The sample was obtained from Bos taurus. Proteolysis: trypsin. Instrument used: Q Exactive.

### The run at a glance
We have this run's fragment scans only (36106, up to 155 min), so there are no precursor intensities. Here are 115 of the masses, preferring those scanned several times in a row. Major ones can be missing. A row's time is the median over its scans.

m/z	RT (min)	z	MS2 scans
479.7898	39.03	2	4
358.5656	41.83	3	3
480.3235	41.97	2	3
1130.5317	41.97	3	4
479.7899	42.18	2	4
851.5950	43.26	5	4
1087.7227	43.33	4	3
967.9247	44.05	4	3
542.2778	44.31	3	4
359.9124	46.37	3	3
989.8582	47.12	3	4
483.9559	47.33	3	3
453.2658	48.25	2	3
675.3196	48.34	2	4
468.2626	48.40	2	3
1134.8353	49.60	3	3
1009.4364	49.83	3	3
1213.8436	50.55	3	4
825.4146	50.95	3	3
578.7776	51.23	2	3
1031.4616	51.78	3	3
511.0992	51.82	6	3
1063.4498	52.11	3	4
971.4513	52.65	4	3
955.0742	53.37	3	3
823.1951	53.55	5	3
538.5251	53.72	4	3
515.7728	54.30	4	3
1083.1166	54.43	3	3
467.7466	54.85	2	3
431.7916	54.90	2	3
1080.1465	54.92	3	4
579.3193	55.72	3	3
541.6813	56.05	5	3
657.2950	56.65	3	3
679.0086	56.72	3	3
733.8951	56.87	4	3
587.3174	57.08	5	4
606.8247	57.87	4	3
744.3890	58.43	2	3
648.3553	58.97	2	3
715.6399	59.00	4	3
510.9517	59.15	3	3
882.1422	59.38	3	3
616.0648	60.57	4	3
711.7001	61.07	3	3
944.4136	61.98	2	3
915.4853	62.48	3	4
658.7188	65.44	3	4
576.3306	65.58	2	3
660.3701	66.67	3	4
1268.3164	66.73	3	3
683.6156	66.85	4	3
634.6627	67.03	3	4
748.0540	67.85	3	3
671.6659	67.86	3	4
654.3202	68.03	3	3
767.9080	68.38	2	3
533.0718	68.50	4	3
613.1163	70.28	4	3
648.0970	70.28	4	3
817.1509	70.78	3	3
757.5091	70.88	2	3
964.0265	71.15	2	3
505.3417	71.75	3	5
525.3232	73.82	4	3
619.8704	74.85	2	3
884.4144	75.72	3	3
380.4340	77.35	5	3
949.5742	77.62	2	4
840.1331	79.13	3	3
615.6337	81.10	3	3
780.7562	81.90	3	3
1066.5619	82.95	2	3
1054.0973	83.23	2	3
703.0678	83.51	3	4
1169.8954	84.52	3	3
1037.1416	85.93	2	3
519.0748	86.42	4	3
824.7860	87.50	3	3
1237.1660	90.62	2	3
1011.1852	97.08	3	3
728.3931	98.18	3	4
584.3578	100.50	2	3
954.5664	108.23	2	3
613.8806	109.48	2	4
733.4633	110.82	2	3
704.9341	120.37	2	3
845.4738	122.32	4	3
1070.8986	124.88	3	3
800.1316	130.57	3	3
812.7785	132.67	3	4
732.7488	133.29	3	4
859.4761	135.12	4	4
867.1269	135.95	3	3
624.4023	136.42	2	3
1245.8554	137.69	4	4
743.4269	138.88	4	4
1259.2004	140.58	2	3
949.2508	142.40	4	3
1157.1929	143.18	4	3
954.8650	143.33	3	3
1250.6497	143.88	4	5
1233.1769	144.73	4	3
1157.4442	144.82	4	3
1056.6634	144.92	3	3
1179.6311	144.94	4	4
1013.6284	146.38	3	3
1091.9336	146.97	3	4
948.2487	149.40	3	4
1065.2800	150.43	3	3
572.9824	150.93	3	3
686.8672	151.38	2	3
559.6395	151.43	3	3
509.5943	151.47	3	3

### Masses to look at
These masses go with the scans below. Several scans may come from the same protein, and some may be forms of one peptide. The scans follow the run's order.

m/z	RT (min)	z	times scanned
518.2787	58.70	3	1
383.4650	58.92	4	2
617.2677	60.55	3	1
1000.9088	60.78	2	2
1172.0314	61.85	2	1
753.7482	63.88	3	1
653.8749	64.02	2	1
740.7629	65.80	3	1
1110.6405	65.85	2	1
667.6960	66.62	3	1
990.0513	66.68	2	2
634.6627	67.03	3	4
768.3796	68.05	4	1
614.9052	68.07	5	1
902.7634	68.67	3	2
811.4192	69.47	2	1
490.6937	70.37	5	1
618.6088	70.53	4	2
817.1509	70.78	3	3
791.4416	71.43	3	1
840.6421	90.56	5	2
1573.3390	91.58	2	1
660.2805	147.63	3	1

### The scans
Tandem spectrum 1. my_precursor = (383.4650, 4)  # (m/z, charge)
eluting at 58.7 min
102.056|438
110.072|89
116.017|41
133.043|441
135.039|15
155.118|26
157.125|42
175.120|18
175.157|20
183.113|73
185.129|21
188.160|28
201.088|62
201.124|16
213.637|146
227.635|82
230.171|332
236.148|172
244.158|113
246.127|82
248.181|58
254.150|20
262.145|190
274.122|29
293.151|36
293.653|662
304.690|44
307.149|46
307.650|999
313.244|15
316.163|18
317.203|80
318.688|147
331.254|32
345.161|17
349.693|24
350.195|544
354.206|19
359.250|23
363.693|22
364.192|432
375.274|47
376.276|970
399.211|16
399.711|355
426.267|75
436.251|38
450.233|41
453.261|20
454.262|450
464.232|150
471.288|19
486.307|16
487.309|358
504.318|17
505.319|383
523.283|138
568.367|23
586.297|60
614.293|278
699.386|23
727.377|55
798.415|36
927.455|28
Assignments:
102.056: Imm-E
110.072: Imm-H
133.043: Imm-C(cam)
185.129: int(IA)
201.088: int(AE)
227.635: b2²⁺
230.171: whole tag
244.158: y2-H2O²⁺
246.127: int(C[Carbamidomethyl]I-CO)
274.122: int(C[Carbamidomethyl]I)
307.650: b3²⁺
317.203: b1
345.161: int(C[Carbamidomethyl]IA)
359.250: y1-NH3
364.192: b4²⁺
376.276: y1
399.711: b5²⁺
426.267: a2
436.251: b2-H2O
454.262: b2
464.232: b6²⁺
487.309: y2-H2O
505.319: y2
586.297: a3
614.293: b3
699.386: a4
727.377: b4
798.415: b5
927.455: b6
Likeliest peptide: [TMT6plex]-SHC[Carbamidomethyl]IAEVEK[TMT6plex]
Certainty: 0.99
Runners-up: nothing close

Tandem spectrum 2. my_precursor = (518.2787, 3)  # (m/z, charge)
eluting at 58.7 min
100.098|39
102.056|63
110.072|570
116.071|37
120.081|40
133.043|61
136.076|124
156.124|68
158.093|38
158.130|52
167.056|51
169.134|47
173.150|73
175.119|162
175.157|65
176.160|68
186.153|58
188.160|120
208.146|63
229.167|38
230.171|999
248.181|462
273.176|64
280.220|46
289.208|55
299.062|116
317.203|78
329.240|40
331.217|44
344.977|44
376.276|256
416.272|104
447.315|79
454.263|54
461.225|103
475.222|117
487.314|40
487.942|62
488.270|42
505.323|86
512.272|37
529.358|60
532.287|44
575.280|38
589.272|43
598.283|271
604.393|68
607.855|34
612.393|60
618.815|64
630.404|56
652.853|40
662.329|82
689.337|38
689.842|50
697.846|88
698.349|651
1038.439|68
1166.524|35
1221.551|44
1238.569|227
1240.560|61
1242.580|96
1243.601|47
Assignments:
102.056: Imm-E
110.072: Imm-H
133.043: Imm-C(cam)
230.171: whole tag
289.208: a1
317.203: b1
376.276: y1
454.263: b2
475.222: b6²⁺
487.314: y2-H2O
505.323: y2
512.272: parent-H2O³⁺
589.272: b8²⁺
604.393: y3
618.815: y8²⁺
Likeliest peptide: [TMT6plex]-SHC[Carbamidomethyl]IAEVEK[TMT6plex] and a sodium ion in place of a proton (+21.982 Da), position not fixed by the fragments
Certainty: 0.40
Runners-up: nothing close

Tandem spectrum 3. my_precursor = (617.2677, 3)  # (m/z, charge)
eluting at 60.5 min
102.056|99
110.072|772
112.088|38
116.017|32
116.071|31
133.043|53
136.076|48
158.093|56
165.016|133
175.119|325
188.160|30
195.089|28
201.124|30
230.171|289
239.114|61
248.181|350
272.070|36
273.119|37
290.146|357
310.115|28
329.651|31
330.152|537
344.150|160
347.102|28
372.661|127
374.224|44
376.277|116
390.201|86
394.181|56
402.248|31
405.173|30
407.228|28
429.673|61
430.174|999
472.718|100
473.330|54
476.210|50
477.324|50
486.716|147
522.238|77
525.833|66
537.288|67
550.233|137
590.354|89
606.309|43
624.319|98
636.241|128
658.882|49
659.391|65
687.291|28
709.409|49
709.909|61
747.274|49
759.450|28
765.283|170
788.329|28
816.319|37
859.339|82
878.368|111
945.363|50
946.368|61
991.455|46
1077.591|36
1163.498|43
Assignments:
102.056: Imm-E
110.072: Imm-H
112.088: Imm-R-NH3
133.043: Imm-C(cam)
158.093: y1-NH3
175.119: y1
195.089: int(HG)
230.171: whole tag
273.119: y2-NH3
290.146: y2
310.115: int(HGD)
344.150: b3²⁺
347.102: int(C[Carbamidomethyl]AD)
372.661: b4²⁺
390.201: b1
405.173: y3
430.174: b5²⁺
476.210: y4
486.716: b6²⁺
522.238: a2
550.233: b2
636.241: y5
687.291: b3
747.274: y6-H2O
765.283: y6
859.339: b5
878.368: y7
991.455: y8
1163.498: y10
Likeliest peptide: [TMT6plex]-C[Carbamidomethyl]C[Carbamidomethyl]HGDLLEC[Carbamidomethyl]ADDR
Certainty: 0.99
Runners-up: nothing close

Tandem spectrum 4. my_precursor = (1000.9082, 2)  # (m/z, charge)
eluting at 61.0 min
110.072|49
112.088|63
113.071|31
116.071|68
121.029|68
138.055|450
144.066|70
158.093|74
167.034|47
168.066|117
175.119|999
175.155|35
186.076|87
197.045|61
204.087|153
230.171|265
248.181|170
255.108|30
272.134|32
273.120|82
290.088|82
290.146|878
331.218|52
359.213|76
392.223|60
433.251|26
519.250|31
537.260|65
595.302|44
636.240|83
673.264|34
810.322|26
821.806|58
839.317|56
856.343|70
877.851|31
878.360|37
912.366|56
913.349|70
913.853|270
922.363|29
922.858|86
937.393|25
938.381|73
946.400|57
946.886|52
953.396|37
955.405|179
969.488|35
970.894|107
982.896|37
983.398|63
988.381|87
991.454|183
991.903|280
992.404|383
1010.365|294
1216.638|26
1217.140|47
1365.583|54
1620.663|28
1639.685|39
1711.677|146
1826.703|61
Assignments: nothing assigned
Likeliest peptide: not identified

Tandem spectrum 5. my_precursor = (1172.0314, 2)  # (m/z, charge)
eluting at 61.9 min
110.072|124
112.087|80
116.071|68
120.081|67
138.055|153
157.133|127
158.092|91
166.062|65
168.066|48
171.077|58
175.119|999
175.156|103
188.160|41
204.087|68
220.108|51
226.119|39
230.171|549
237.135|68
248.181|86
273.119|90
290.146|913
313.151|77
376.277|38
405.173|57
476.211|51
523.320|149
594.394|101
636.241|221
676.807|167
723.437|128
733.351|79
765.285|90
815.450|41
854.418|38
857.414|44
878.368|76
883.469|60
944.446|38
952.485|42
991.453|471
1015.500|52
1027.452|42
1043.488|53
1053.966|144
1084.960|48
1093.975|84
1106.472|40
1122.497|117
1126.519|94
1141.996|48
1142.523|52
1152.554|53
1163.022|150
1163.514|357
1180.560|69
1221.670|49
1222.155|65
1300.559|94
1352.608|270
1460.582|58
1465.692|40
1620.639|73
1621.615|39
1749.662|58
Against scan 3, the neutral mass is about 493.27 Da heavier. Recurring here: that scan's y1, y2, y3, y4, y5, y6, y7 and y8. Moved by the same mass, divided by the ion's charge: scan 3's b1 to 883.469 (b5 here), b3 to 1180.560 (b7 here), b5 to 1352.608 (b9 here), b5²⁺ to 676.807 (b9²⁺ here), b6²⁺ to 733.351 (b10²⁺ here).
Assignments:
110.072: Imm-H
112.087: Imm-R-NH3
158.092: y1-NH3
175.119: y1
230.171: whole tag
237.135: b2
273.119: y2-NH3
290.146: y2
405.173: y3
476.211: y4
594.394: b3
636.241: y5
676.807: b9²⁺
723.437: b4
733.351: b10²⁺
765.285: y6
854.418: b12²⁺
878.368: y7
883.469: b5
991.453: y8
1027.452: b15²⁺
1053.966: y15²⁺
1106.472: y9
1122.497: y16²⁺
1163.022: parent-H2O²⁺
1180.560: b7
1300.559: y11
1352.608: b9
1460.582: y12
1465.692: b10
1749.662: y14
Likeliest peptide: VHK[TMT6plex]EC[Carbamidomethyl]C[Carbamidomethyl]HGDLLEC[Carbamidomethyl]ADDR
Certainty: 0.99
Runners-up: nothing close

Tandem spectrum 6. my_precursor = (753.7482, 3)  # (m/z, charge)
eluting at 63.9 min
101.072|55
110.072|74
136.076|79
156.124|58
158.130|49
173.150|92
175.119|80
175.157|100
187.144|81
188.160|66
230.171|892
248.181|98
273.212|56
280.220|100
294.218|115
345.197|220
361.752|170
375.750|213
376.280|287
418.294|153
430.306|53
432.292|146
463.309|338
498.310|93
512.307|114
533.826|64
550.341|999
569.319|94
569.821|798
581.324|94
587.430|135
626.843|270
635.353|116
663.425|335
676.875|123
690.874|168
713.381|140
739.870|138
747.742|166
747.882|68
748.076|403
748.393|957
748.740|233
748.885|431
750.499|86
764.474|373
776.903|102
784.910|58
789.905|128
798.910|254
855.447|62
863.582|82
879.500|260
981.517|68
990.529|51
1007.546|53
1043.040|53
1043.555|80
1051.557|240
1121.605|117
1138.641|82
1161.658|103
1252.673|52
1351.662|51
Assignments:
101.072: Imm-Q
136.076: Imm-Y
230.171: whole tag
294.218: b1²⁺
375.750: b2²⁺
376.280: y1
432.292: b3²⁺
463.309: y2
512.307: b4²⁺
550.341: y3
569.821: b5²⁺
587.430: b1
626.843: b6²⁺
663.425: y4
690.874: b7²⁺
739.870: b8-NH3²⁺
747.742: parent-H2O³⁺
748.076: parent-NH3³⁺
748.393: b8²⁺
750.499: b2
764.474: y5
789.905: b9-H2O²⁺
798.910: b9²⁺
855.447: b10²⁺
863.582: b3
879.500: y6
990.529: y7-NH3
1121.605: y8
1138.641: b5
1252.673: b6
Likeliest peptide: [TMT6plex]-K[TMT6plex]YIC[Carbamidomethyl]DNQDTISSK[TMT6plex]
Certainty: 0.99
Runners-up: nothing close

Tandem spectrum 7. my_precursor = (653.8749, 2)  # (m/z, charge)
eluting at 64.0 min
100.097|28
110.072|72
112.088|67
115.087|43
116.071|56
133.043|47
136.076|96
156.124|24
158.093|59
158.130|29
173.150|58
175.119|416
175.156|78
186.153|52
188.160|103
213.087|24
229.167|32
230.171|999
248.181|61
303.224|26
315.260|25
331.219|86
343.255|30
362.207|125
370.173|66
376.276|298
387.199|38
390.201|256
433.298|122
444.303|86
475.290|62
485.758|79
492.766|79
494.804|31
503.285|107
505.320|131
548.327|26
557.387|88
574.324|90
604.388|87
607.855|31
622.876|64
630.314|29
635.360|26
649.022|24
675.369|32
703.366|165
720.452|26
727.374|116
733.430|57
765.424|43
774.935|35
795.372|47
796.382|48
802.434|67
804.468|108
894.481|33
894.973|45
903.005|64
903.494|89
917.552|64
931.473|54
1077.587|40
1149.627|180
Against scan 1, this peptide measures about 224.10 Da lighter. The peaks in common include scan 1's y1 and y2. Shifted by that mass: scan 1's b3 to 390.201 (b1 here), b4 to 503.285 (b2 here), b5 to 574.324 (b3 here), b6 to 703.366 (b4 here).
Assignments:
133.043: Imm-C(cam)
230.171: whole tag
362.207: a1
376.276: y1
390.201: b1
475.290: a2
503.285: b2
505.320: y2
574.324: b3
604.388: y3
675.369: a4
703.366: b4
733.430: y4
802.434: b5
804.468: y5
917.552: y6
931.473: b6
Likeliest peptide: [TMT6plex]-C[Carbamidomethyl]IAEVEK[TMT6plex]
Certainty: 0.99
Runners-up: nothing close

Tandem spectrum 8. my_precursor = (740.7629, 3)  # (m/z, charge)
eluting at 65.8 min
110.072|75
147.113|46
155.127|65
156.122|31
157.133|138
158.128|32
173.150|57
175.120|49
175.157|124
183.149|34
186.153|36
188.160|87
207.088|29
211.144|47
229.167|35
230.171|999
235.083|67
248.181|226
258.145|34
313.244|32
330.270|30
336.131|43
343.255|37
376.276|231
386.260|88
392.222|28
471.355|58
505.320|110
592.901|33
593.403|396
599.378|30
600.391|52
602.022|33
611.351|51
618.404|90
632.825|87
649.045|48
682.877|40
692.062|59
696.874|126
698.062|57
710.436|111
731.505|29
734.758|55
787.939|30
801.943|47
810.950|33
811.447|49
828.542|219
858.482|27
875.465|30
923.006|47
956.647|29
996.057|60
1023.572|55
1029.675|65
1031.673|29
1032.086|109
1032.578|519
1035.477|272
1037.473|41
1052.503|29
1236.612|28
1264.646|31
Assignments:
230.171: whole tag
376.276: y1
471.355: b2
505.320: y2
593.403: y6²⁺
600.391: b3
618.404: y3
696.874: b7²⁺
734.758: parent-H2O³⁺
801.943: b9²⁺
810.950: y9²⁺
811.447: y9²⁺ iso1
828.542: y5
858.482: b10²⁺
875.465: y10²⁺
923.006: b11²⁺
1035.477: b6
Likeliest peptide: LK[TMT6plex]EC[Carbamidomethyl]C[Carbamidomethyl]DK[TMT6plex]PLLEK[TMT6plex]
Certainty: 0.99
Runners-up: nothing close

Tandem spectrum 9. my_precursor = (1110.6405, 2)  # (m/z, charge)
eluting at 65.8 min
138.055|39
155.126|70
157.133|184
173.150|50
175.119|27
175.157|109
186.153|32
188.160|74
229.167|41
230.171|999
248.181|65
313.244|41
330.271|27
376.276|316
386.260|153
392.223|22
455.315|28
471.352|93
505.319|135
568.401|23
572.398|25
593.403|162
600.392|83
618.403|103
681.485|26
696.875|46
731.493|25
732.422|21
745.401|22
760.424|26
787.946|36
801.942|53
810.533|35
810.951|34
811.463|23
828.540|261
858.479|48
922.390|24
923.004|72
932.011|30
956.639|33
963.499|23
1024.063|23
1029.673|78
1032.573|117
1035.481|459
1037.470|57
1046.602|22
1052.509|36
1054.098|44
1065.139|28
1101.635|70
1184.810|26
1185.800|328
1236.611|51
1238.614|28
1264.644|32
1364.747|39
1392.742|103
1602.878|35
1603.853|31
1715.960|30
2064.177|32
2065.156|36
The same neutral mass as scan 8, at another charge and at about the same time. The peaks in common include scan 8's b10²⁺, b11²⁺, y1, y2, y3, y5, y6²⁺ and y9²⁺.
Assignments:
230.171: whole tag
376.276: y1
455.315: int(K[TMT6plex]P)
471.352: b2
505.319: y2
568.401: int(K[TMT6plex]PL)
572.398: a3
593.403: y6²⁺
600.392: b3
618.403: y3
681.485: int(K[TMT6plex]PLL)
696.875: b7²⁺
731.493: y4
745.401: b8²⁺
760.424: b4
801.942: b9²⁺
810.533: y5-H2O
810.951: y9²⁺
828.540: y5
858.479: b10²⁺
923.004: b11²⁺
1035.481: b6
1054.098: y11²⁺
1101.635: parent-H2O²⁺
1185.800: y6
1364.747: a7
1392.742: b7
1602.878: b9
1603.853: y9-NH3
1715.960: b10
Likeliest peptide: LK[TMT6plex]EC[Carbamidomethyl]C[Carbamidomethyl]DK[TMT6plex]PLLEK[TMT6plex]
Certainty: 0.99
Runners-up: nothing close

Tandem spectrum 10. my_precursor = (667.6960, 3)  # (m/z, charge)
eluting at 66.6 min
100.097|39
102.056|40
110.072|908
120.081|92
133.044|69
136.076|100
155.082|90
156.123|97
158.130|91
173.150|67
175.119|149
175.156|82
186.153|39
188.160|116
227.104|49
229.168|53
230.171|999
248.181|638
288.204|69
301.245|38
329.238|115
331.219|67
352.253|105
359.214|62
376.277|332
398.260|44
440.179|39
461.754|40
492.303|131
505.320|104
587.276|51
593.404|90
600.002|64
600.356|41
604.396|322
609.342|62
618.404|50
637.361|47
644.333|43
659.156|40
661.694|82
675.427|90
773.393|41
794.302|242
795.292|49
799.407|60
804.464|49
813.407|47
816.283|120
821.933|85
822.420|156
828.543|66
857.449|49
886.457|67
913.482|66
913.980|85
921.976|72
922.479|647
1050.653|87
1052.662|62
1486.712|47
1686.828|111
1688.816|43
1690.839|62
Assignments:
102.056: Imm-E
133.044: Imm-C(cam)
230.171: whole tag
331.219: a1
359.214: b1
376.277: y1
505.320: y2
587.276: b5²⁺
593.404: y6²⁺
618.404: y3
661.694: parent-H2O³⁺
813.407: b9²⁺
816.283: b4
821.933: y9²⁺
828.543: y5
Likeliest peptide: [TMT6plex]-EC[Carbamidomethyl]C[Carbamidomethyl]DK[TMT6plex]PLLEK[TMT6plex] and a sodium ion in place of a proton (+21.982 Da), position not fixed by the fragments
Certainty: 0.40
Runners-up: nothing close

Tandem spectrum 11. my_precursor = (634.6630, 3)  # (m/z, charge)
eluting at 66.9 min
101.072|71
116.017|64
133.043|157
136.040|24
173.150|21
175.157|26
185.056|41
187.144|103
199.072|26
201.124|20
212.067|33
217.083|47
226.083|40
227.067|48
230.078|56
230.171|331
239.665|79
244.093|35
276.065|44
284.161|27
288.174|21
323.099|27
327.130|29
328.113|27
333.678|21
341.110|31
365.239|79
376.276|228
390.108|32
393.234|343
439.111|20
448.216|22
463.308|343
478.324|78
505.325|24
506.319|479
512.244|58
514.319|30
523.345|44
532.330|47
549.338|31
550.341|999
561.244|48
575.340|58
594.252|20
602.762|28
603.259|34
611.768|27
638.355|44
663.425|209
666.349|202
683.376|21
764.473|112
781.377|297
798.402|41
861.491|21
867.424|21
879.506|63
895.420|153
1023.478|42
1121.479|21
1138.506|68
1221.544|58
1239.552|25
Relative to scan 6, this peptide measures about 357.26 Da lighter. Shared peaks include that scan's y1, y2, y3, y4, y5 and y6. Shifted by that mass: scan 6's b2 to 393.234 (b1 here), b3 to 506.319 (b2 here), b5 to 781.377 (b4 here), b6 to 895.420 (b5 here).
Assignments:
101.072: Imm-Q
133.043: Imm-C(cam)
199.072: int(DT-H2O)
201.124: int(IS)
217.083: int(DT)
230.078: int(DN)
230.171: whole tag
244.093: int(QD)
276.065: int(C[Carbamidomethyl]D)
365.239: a1
376.276: y1
390.108: int(C[Carbamidomethyl]DN)
393.234: b1
463.308: y2
478.324: a2
506.319: b2
532.330: y3-H2O
550.341: y3
638.355: a3
663.425: y4
666.349: b3
764.473: y5
781.377: b4
861.491: y6-H2O
867.424: a5
879.506: y6
895.420: b5
1023.478: b6
1121.479: b7-NH3
1138.506: b7
1221.544: b8-H2O
1239.552: b8
Likeliest peptide: [TMT6plex]-YIC[Carbamidomethyl]DNQDTISSK[TMT6plex]
Certainty: 0.99
Runners-up: nothing close

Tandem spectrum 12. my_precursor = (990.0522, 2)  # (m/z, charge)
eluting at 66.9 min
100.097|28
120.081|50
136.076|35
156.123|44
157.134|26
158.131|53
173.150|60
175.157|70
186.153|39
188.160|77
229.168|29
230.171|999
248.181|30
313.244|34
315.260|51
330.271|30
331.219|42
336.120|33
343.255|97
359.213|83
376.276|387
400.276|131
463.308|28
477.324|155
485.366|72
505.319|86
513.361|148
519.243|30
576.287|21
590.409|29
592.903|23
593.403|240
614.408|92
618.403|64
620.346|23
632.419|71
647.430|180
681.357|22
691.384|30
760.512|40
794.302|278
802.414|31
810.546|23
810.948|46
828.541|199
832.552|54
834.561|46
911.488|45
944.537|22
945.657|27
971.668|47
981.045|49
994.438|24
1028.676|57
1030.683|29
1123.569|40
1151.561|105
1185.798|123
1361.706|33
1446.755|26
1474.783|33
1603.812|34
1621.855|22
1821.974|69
Relative to scan 9, the neutral mass is about 241.18 Da lighter. Shared peaks include that scan's y1, y2, y3, y5, y6, y6²⁺ and y9²⁺. Shifted by that mass, divided by the ion's charge: that scan's b3 to 359.213 (b1 here), b4 to 519.243 (b2 here), b6 to 794.302 (b4 here), b7 to 1151.561 (b5 here), b7²⁺ to 576.287 (b5²⁺ here).
Assignments:
230.171: whole tag
331.219: a1
359.213: b1
376.276: y1
505.319: y2
519.243: b2
576.287: b5²⁺
593.403: y6²⁺
618.403: y3
681.357: b7²⁺
794.302: b4
802.414: b9²⁺
810.948: y9²⁺
828.541: y5
981.045: parent-H2O²⁺
1123.569: a5
1151.561: b5
1185.798: y6
1361.706: b7
1474.783: b8
1603.812: b9
Likeliest peptide: [TMT6plex]-EC[Carbamidomethyl]C[Carbamidomethyl]DK[TMT6plex]PLLEK[TMT6plex]
Certainty: 0.99
Runners-up: nothing close

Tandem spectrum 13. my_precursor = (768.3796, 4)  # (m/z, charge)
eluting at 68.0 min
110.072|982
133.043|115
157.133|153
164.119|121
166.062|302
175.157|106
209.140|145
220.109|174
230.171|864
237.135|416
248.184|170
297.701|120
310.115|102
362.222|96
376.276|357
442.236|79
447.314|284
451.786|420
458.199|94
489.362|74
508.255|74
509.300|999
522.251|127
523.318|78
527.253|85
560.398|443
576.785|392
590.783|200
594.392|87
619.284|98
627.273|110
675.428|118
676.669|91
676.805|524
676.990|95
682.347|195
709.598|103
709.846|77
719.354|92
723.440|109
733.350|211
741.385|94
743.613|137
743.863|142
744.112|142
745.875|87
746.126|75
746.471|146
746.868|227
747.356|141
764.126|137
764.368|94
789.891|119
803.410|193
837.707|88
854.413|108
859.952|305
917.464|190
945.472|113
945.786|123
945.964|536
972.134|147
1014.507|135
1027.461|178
Against scan 5, this peptide measures about 727.44 Da heavier. Shared peaks include that scan's b2, b3, b4, b9²⁺, b10²⁺, b12²⁺ and b15²⁺.
Assignments:
110.072: Imm-H
133.043: Imm-C(cam)
209.140: a2
230.171: whole tag
237.135: b2
297.701: b3²⁺
310.115: int(HGD)
362.222: b4²⁺
376.276: y1
442.236: b5²⁺
447.314: y2
451.786: y6²⁺
458.199: int(ADDR)
509.300: y7²⁺
522.251: b6²⁺
560.398: y3
590.783: b7²⁺
594.392: b3
675.428: y4
676.669: y16³⁺
676.805: b9²⁺
682.347: y10²⁺
723.440: b4
733.350: b10²⁺
743.613: y21⁴⁺
743.863: y21⁴⁺ iso1
744.112: y21⁴⁺ iso2
746.868: y11²⁺
764.126: parent-NH3⁴⁺
789.891: b11²⁺
803.410: y12²⁺
837.707: b19³⁺
854.413: b12²⁺
859.952: y13²⁺
917.464: y14²⁺
1014.507: y16²⁺
1027.461: b15²⁺
Likeliest peptide: VHK[TMT6plex]EC[Carbamidomethyl]C[Carbamidomethyl]HGDLLEC[Carbamidomethyl]ADDRADLAK[TMT6plex]
Certainty: 0.99
Runners-up: nothing close

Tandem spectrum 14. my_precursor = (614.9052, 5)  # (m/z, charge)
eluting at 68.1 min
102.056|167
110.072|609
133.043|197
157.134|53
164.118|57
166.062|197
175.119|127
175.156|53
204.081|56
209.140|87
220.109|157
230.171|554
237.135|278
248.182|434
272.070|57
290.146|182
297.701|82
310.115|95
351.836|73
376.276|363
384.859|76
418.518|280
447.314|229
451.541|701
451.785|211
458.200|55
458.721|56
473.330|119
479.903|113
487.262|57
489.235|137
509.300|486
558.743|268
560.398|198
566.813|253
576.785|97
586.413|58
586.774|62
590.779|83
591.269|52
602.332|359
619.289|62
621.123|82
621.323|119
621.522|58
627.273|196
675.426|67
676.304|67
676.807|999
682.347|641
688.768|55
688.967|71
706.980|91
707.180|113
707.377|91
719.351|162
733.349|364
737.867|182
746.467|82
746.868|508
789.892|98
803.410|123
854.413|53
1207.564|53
The same neutral mass as scan 13, in a different charge state and at about the same time. The peaks in common include that scan's y2, y3, y4, y6²⁺, y7²⁺, y10²⁺, y11²⁺ and y12²⁺.
Assignments:
102.056: Imm-E
110.072: Imm-H
133.043: Imm-C(cam)
209.140: a2
230.171: whole tag
237.135: b2
297.701: b3²⁺
310.115: int(HGD)
376.276: y1
447.314: y2
451.541: b9³⁺
451.785: y6²⁺
458.200: int(ADDR)
489.235: b10³⁺
509.300: y7²⁺
560.398: y3
566.813: y8²⁺
590.779: b7²⁺
602.332: y9²⁺
619.289: b8²⁺
675.426: y4
676.807: b9²⁺
682.347: y10²⁺
733.349: b10²⁺
737.867: y11-H2O²⁺
746.467: y5
746.868: y11²⁺
789.892: b11²⁺
803.410: y12²⁺
854.413: b12²⁺
Likeliest peptide: VHK[TMT6plex]EC[Carbamidomethyl]C[Carbamidomethyl]HGDLLEC[Carbamidomethyl]ADDRADLAK[TMT6plex]
Certainty: 0.99
Runners-up: nothing close

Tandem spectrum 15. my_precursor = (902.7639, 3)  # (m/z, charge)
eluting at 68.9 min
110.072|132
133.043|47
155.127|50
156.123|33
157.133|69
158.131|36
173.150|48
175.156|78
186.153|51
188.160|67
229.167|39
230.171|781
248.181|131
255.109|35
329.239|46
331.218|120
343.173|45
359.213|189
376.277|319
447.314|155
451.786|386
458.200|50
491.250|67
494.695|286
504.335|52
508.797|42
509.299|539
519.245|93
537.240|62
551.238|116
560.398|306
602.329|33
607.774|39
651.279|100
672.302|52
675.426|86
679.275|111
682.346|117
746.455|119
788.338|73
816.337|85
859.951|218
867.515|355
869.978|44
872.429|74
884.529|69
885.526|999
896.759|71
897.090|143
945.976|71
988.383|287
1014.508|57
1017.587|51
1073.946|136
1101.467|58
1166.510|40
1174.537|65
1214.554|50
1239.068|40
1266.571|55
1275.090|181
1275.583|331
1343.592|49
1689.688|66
Against scan 13, the neutral mass is about 364.22 Da lighter. Shared peaks include that scan's y2, y3, y4, y6²⁺, y7²⁺, y10²⁺, y13²⁺ and y16²⁺. Shifted by that mass, divided by the ion's charge: scan 13's b4 to 359.213 (b1 here), b9²⁺ to 494.695 (b6²⁺ here), b10²⁺ to 551.238 (b7²⁺ here), b11²⁺ to 607.774 (b8²⁺ here), b12²⁺ to 672.302 (b9²⁺ here).
Assignments:
110.072: Imm-H
133.043: Imm-C(cam)
230.171: whole tag
331.218: a1
343.173: int(DRA)
359.213: b1
376.277: y1
447.314: y2
451.786: y6²⁺
458.200: int(ADDR)
491.250: a2
494.695: b6²⁺
509.299: y7²⁺
519.245: b2
551.238: b7²⁺
560.398: y3
602.329: y9²⁺
607.774: b8²⁺
651.279: a3
672.302: b9²⁺
675.426: y4
679.275: b3
682.346: y10²⁺
746.455: y5
788.338: a4
816.337: b4
859.951: y13²⁺
896.759: parent-H2O³⁺
897.090: parent-NH3³⁺
945.976: y15²⁺
988.383: b6
1014.508: y16²⁺
1017.587: y7
1073.946: b16²⁺
1101.467: b7
1174.537: y18²⁺
1214.554: b8
1343.592: b9
1689.688: b12
Likeliest peptide: [TMT6plex]-EC[Carbamidomethyl]C[Carbamidomethyl]HGDLLEC[Carbamidomethyl]ADDRADLAK[TMT6plex]
Certainty: 0.99
Runners-up: nothing close

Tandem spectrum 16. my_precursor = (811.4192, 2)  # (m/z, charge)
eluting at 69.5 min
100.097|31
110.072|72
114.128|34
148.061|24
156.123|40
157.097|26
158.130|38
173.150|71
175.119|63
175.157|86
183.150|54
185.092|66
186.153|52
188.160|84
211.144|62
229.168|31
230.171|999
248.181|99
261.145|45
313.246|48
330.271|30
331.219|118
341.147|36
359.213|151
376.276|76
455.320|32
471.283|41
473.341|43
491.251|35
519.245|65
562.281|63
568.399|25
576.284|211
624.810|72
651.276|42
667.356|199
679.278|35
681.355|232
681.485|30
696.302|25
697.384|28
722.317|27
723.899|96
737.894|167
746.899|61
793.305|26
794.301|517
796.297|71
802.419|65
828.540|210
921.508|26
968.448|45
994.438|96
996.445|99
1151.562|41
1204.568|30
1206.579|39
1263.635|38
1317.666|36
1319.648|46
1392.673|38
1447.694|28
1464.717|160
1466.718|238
Relative to scan 12, this peptide measures about 357.27 Da lighter. Shared peaks include that scan's b1, b2, b4, b5, b5²⁺ and b7²⁺. Moved by the same mass: scan 12's y3 to 261.145 (y2 here), y5 to 471.283 (y4 here), y6 to 828.540 (y5 here).
Assignments:
148.061: y1
230.171: whole tag
261.145: y2
331.219: a1
359.213: b1
471.283: y4
491.251: a2
519.245: b2
568.399: int(K[TMT6plex]PL)
576.284: b5²⁺
624.810: b6²⁺
651.276: a3
679.278: b3
681.355: b7²⁺
681.485: int(K[TMT6plex]PLL)
737.894: b8²⁺
794.301: b4
802.419: parent-H2O²⁺
828.540: y5
1151.562: b5
1263.635: y8
Likeliest peptide: [TMT6plex]-EC[Carbamidomethyl]C[Carbamidomethyl]DK[TMT6plex]PLLE
Certainty: 0.99
Runners-up: nothing close

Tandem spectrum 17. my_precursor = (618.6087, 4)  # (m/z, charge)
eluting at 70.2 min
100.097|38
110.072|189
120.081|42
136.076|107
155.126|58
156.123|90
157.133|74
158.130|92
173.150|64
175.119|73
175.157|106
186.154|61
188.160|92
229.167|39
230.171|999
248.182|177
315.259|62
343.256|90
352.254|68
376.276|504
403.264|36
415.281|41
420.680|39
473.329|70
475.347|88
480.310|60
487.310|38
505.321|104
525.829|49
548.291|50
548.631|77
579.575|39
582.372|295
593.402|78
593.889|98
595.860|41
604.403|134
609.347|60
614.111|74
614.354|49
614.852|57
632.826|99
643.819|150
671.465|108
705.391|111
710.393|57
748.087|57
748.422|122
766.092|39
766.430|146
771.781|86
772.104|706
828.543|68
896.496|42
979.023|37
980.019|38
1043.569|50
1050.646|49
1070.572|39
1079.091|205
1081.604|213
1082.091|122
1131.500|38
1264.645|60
Assignments: nothing assigned
Likeliest peptide: unassigned

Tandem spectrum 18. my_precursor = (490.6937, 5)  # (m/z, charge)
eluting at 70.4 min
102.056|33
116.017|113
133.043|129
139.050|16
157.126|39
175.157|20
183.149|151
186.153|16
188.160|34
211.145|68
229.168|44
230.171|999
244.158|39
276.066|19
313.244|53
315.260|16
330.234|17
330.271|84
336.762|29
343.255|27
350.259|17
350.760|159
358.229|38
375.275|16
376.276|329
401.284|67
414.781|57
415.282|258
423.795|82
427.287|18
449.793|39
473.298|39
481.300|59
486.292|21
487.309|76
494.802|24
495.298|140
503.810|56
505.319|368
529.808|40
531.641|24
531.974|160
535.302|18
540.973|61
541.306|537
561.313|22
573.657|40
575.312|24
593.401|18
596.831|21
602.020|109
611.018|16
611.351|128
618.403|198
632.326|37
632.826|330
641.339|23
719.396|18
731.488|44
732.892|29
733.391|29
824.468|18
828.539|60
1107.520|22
Compared with scan 8, the neutral mass is about 229.17 Da heavier. The peaks in common include scan 8's y1, y2, y3, y5 and y6²⁺.
Assignments:
102.056: Imm-E
133.043: Imm-C(cam)
183.149: int(PL-CO)
211.145: int(PL)
230.171: whole tag
244.158: y2-H2O²⁺
276.066: int(C[Carbamidomethyl]D)
315.260: a1
343.255: b1
350.760: b2²⁺
376.276: y1
415.282: b3²⁺
486.292: b4-H2O²⁺
487.309: y2-H2O
495.298: b4²⁺
505.319: y2
540.973: y9³⁺
541.306: b7³⁺
573.657: b8³⁺
575.312: b5²⁺
593.401: y6²⁺
611.351: b9³⁺
618.403: y3
632.826: b6²⁺
731.488: y4
828.539: y5
Likeliest peptide: [TMT6plex]-LK[TMT6plex]EC[Carbamidomethyl]C[Carbamidomethyl]DK[TMT6plex]PLLEK[TMT6plex]
Certainty: 0.99
Runners-up: nothing close

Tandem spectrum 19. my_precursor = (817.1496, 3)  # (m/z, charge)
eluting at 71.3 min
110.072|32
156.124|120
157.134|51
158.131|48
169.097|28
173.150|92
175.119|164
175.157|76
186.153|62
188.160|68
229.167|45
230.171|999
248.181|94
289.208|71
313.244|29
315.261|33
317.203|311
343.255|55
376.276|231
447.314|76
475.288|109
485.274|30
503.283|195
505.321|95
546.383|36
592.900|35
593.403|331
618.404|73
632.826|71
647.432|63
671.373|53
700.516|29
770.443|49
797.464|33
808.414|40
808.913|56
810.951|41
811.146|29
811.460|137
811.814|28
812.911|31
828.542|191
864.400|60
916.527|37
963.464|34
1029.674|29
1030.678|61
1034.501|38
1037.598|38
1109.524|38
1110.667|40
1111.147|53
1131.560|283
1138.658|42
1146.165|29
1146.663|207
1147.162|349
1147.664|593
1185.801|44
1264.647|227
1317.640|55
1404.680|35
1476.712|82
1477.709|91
Same neutral mass as scan 18, at another charge. Recurring here: scan 18's b1, b6²⁺, y1, y2, y3, y5 and y6²⁺.
Assignments:
230.171: whole tag
315.261: a1
343.255: b1
376.276: y1
505.321: y2
593.403: y6²⁺
618.404: y3
632.826: b6²⁺
700.516: b2
810.951: y9²⁺
811.146: parent-H2O³⁺
811.460: b7²⁺
828.542: y5
916.527: b9²⁺
1037.598: b11²⁺
1185.801: y6
1264.647: b6
Likeliest peptide: [TMT6plex]-LK[TMT6plex]EC[Carbamidomethyl]C[Carbamidomethyl]DK[TMT6plex]PLLEK[TMT6plex]
Certainty: 0.99
Runners-up: nothing close

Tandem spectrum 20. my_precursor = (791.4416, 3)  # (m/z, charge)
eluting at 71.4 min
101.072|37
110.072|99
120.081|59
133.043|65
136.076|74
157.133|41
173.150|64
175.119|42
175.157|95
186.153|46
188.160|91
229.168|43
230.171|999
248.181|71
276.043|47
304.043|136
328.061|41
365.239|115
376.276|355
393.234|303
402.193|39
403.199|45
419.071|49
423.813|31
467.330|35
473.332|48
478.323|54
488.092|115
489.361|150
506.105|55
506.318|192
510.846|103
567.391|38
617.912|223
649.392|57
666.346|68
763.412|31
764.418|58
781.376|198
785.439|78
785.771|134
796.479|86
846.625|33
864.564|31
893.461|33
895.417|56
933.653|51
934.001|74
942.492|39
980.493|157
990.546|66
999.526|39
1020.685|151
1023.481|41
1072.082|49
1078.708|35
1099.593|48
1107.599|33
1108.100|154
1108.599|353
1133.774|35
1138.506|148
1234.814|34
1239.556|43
Compared with scan 11, the neutral mass is about 470.34 Da heavier. The peaks in common include scan 11's b2, b3, b4, b5, b6, b7, b8 and y1. Shifted by that mass: scan 11's y2 to 933.653 (y4 here), y3 to 1020.685 (y5 here), y4 to 1133.774 (y6 here), y5 to 1234.814 (y7 here).
Assignments:
101.072: Imm-Q
133.043: Imm-C(cam)
136.076: Imm-Y
230.171: whole tag
365.239: a1
376.276: y1
393.234: b1
423.813: y3²⁺
467.330: y4²⁺
478.323: a2
489.361: y2
506.318: b2
510.846: y5²⁺
567.391: y6²⁺
617.912: y7²⁺
666.346: b3
781.376: b4
785.439: parent-H2O³⁺
785.771: parent-NH3³⁺
796.479: y10²⁺
846.625: y3
895.417: b5
933.653: y4
934.001: y12²⁺
942.492: b12²⁺
990.546: y13²⁺
1020.685: y5
1023.481: b6
1133.774: y6
1138.506: b7
1234.814: y7
1239.556: b8
Likeliest peptide: [TMT6plex]-YIC[Carbamidomethyl]DNQDTISSK[TMT6plex]LK[TMT6plex]
Certainty: 0.99
Runners-up: nothing close

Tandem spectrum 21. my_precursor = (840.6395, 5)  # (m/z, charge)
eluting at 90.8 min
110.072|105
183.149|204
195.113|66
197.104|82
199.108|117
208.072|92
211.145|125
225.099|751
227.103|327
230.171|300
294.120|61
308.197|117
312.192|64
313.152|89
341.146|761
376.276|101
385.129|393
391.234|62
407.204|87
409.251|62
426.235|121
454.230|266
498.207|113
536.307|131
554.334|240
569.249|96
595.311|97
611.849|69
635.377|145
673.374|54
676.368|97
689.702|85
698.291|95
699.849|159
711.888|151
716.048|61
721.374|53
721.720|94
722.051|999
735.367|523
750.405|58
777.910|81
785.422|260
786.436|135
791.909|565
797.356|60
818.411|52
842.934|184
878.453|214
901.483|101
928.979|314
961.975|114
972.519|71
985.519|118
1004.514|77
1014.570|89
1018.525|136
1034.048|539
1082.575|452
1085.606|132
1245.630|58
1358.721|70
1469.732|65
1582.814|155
Assignments:
110.072: Imm-H
183.149: int(IP-CO)
195.113: int(PP)
197.104: a2
199.108: int(PE-CO)
211.145: int(IP)
225.099: b2
227.103: int(PE)
230.171: whole tag
308.197: int(LPP)
312.192: int(PLT)
341.146: int(PEN)
376.276: y1
385.129: b3
454.230: int(IPEN)
536.307: y2
554.334: y5²⁺
569.249: b5
595.311: int(PPLTAD)
611.849: y6²⁺
635.377: y3
673.374: int(EK[TMT6plex]DA)
676.368: y7²⁺
689.702: y14³⁺
698.291: b6
699.849: b10²⁺
711.888: y8²⁺
722.051: y15³⁺
735.367: b11²⁺
750.405: y4
785.422: y9²⁺
791.909: b12²⁺
797.356: b7
842.934: y10²⁺
878.453: y11²⁺
928.979: y12²⁺
961.975: b15²⁺
985.519: y13²⁺
1018.525: b16²⁺
1034.048: y14²⁺
1082.575: y15²⁺
1469.732: b11
1582.814: b12
Likeliest peptide: SHC[Carbamidomethyl]IAEVEK[TMT6plex]DAIPENLPPLTADFAEDK[TMT6plex]DVC[Carbamidomethyl]K[TMT6plex]
Certainty: 0.99
Runners-up: nothing close

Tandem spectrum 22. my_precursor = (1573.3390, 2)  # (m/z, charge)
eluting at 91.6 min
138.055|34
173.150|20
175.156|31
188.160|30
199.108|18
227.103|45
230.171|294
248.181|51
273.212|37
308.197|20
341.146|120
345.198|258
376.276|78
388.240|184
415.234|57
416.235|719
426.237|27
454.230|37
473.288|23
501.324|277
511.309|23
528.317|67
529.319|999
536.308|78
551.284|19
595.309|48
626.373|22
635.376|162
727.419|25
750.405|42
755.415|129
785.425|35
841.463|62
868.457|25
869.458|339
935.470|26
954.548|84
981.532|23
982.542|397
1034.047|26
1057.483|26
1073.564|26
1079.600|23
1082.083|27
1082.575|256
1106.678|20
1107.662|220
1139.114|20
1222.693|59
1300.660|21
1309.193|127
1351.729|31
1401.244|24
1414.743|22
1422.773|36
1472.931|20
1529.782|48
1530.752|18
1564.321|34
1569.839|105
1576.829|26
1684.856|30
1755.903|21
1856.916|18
Relative to scan 21, the neutral mass is about 1053.50 Da lighter. Recurring here: that scan's y1, y2, y3, y4, y14²⁺ and y15²⁺. Shifted by that mass: that scan's b11 to 416.235 (b2 here), b12 to 529.319 (b3 here).
Assignments:
199.108: int(PE-CO)
227.103: int(PE)
230.171: whole tag
308.197: int(LPP)
341.146: int(PEN)
345.198: b1
376.276: y1
388.240: a2
416.235: b2
454.230: int(IPEN)
501.324: a3
511.309: b3-H2O
529.319: b3
536.308: y2
551.284: int(PENLP)
595.309: int(PPLTAD)
626.373: b4
635.376: y3
727.419: a5
750.405: y4
755.415: b5
841.463: a6
869.458: b6
954.548: a7
982.542: b7
1034.047: y14²⁺
1073.564: y15-H2O²⁺
1079.600: b8
1082.575: y15²⁺
1107.662: y5
1139.114: y16²⁺
1222.693: y6
1309.193: y19²⁺
1351.729: y7
1401.244: y21²⁺
1422.773: y8
1569.839: y9
1684.856: y10
1755.903: y11
Likeliest peptide: [TMT6plex]-DAIPENLPPLTADFAEDK[TMT6plex]DVC[Carbamidomethyl]K[TMT6plex]
Certainty: 0.99
Runners-up: nothing close

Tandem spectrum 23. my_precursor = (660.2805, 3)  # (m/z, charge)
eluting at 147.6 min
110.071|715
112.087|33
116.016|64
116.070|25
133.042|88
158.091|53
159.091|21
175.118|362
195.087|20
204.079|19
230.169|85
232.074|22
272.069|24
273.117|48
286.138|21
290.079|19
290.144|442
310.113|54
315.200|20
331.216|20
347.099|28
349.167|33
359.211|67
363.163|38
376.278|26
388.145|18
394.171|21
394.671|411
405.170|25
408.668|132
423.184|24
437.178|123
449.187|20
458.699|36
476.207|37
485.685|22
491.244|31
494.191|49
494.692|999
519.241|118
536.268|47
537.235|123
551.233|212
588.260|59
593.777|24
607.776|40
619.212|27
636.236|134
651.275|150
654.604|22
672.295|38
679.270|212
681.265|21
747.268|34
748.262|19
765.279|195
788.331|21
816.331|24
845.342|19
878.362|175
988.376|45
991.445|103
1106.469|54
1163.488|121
Against scan 3, this peptide measures about 129.04 Da heavier. Recurring here: scan 3's y2, y3, y4, y5, y6, y7, y8 and y10. Moved by the same mass, divided by the ion's charge: scan 3's b1 to 519.241 (b2 here), b2 to 679.270 (b3 here), b3 to 816.331 (b4 here), b3²⁺ to 408.668 (b4²⁺ here), b4²⁺ to 437.178 (b5²⁺ here).
Assignments:
110.071: Imm-H
112.087: Imm-R-NH3
133.042: Imm-C(cam)
158.091: y1-NH3
175.118: y1
195.087: int(HG)
204.079: int(C[Carbamidomethyl]A-CO)
230.169: whole tag
232.074: int(C[Carbamidomethyl]A)
272.069: int(EC[Carbamidomethyl]-H2O)
273.117: y2-NH3
286.138: int(GDL)
290.079: int(EC[Carbamidomethyl])
290.144: y2
310.113: int(HGD)
331.216: a1
347.099: int(C[Carbamidomethyl]AD)
359.211: b1
388.145: y3-NH3
405.170: y3
408.668: b4²⁺
437.178: b5²⁺
476.207: y4
485.685: b6-H2O²⁺
491.244: a2
494.692: b6²⁺
519.241: b2
551.233: b7²⁺
607.776: b8²⁺
619.212: y5-NH3
636.236: y5
651.275: a3
654.604: parent-NH3³⁺
672.295: b9²⁺
679.270: b3
747.268: y6-H2O
765.279: y6
788.331: a4
816.331: b4
845.342: b12²⁺
878.362: y7
988.376: b6
991.445: y8
1106.469: y9
1163.488: y10
Likeliest peptide: [TMT6plex]-EC[Carbamidomethyl]C[Carbamidomethyl]HGDLLEC[Carbamidomethyl]ADDR
Certainty: 0.99
Runners-up: nothing close

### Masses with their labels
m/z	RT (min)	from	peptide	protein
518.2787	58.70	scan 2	[TMT6plex]-SHC[Carbamidomethyl]IAEVEK[TMT6plex] and a sodium ion in place of a proton (+21.982 Da), position not fixed by the fragments (only a guess)	ALB, if the peptide is right
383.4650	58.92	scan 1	[TMT6plex]-SHC[Carbamidomethyl]IAEVEK[TMT6plex]	ALB
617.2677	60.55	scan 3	[TMT6plex]-C[Carbamidomethyl]C[Carbamidomethyl]HGDLLEC[Carbamidomethyl]ADDR	ALB
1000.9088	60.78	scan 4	unlabelled	-
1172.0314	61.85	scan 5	VHK[TMT6plex]EC[Carbamidomethyl]C[Carbamidomethyl]HGDLLEC[Carbamidomethyl]ADDR	ALB
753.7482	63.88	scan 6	[TMT6plex]-K[TMT6plex]YIC[Carbamidomethyl]DNQDTISSK[TMT6plex]	ALB
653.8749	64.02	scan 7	[TMT6plex]-C[Carbamidomethyl]IAEVEK[TMT6plex]	ALB
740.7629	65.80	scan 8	LK[TMT6plex]EC[Carbamidomethyl]C[Carbamidomethyl]DK[TMT6plex]PLLEK[TMT6plex]	ALB
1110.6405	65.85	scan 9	LK[TMT6plex]EC[Carbamidomethyl]C[Carbamidomethyl]DK[TMT6plex]PLLEK[TMT6plex]	ALB
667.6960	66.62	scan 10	[TMT6plex]-EC[Carbamidomethyl]C[Carbamidomethyl]DK[TMT6plex]PLLEK[TMT6plex], carrying a sodium ion in place of a proton (+21.982 Da) at an undetermined site (only a guess)	ALB, if the peptide is right
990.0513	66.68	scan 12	[TMT6plex]-EC[Carbamidomethyl]C[Carbamidomethyl]DK[TMT6plex]PLLEK[TMT6plex]	ALB
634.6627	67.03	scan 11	[TMT6plex]-YIC[Carbamidomethyl]DNQDTISSK[TMT6plex]	ALB
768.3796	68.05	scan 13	VHK[TMT6plex]EC[Carbamidomethyl]C[Carbamidomethyl]HGDLLEC[Carbamidomethyl]ADDRADLAK[TMT6plex]	ALB
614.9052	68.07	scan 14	VHK[TMT6plex]EC[Carbamidomethyl]C[Carbamidomethyl]HGDLLEC[Carbamidomethyl]ADDRADLAK[TMT6plex]	ALB
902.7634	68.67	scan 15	[TMT6plex]-EC[Carbamidomethyl]C[Carbamidomethyl]HGDLLEC[Carbamidomethyl]ADDRADLAK[TMT6plex]	ALB
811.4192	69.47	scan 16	[TMT6plex]-EC[Carbamidomethyl]C[Carbamidomethyl]DK[TMT6plex]PLLE	ALB
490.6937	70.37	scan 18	[TMT6plex]-LK[TMT6plex]EC[Carbamidomethyl]C[Carbamidomethyl]DK[TMT6plex]PLLEK[TMT6plex]	ALB
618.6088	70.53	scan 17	unlabelled	-
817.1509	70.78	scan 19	[TMT6plex]-LK[TMT6plex]EC[Carbamidomethyl]C[Carbamidomethyl]DK[TMT6plex]PLLEK[TMT6plex]	ALB
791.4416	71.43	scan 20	[TMT6plex]-YIC[Carbamidomethyl]DNQDTISSK[TMT6plex]LK[TMT6plex]	ALB
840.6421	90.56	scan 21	SHC[Carbamidomethyl]IAEVEK[TMT6plex]DAIPENLPPLTADFAEDK[TMT6plex]DVC[Carbamidomethyl]K[TMT6plex]	ALB
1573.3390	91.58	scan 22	[TMT6plex]-DAIPENLPPLTADFAEDK[TMT6plex]DVC[Carbamidomethyl]K[TMT6plex]	ALB
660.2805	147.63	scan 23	[TMT6plex]-EC[Carbamidomethyl]C[Carbamidomethyl]HGDLLEC[Carbamidomethyl]ADDR	ALB

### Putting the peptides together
- Scans 1, 3, 5, 6, 7, 8, 9, 11, 12, 13, 14, 15, 16, 18, 19, 20, 21, 22 and 23: 15 peptides of Albumin (ALB, P02769). These scans cover residues 264-340 of its 607 residues. Scans 2 and 10 may belong here too.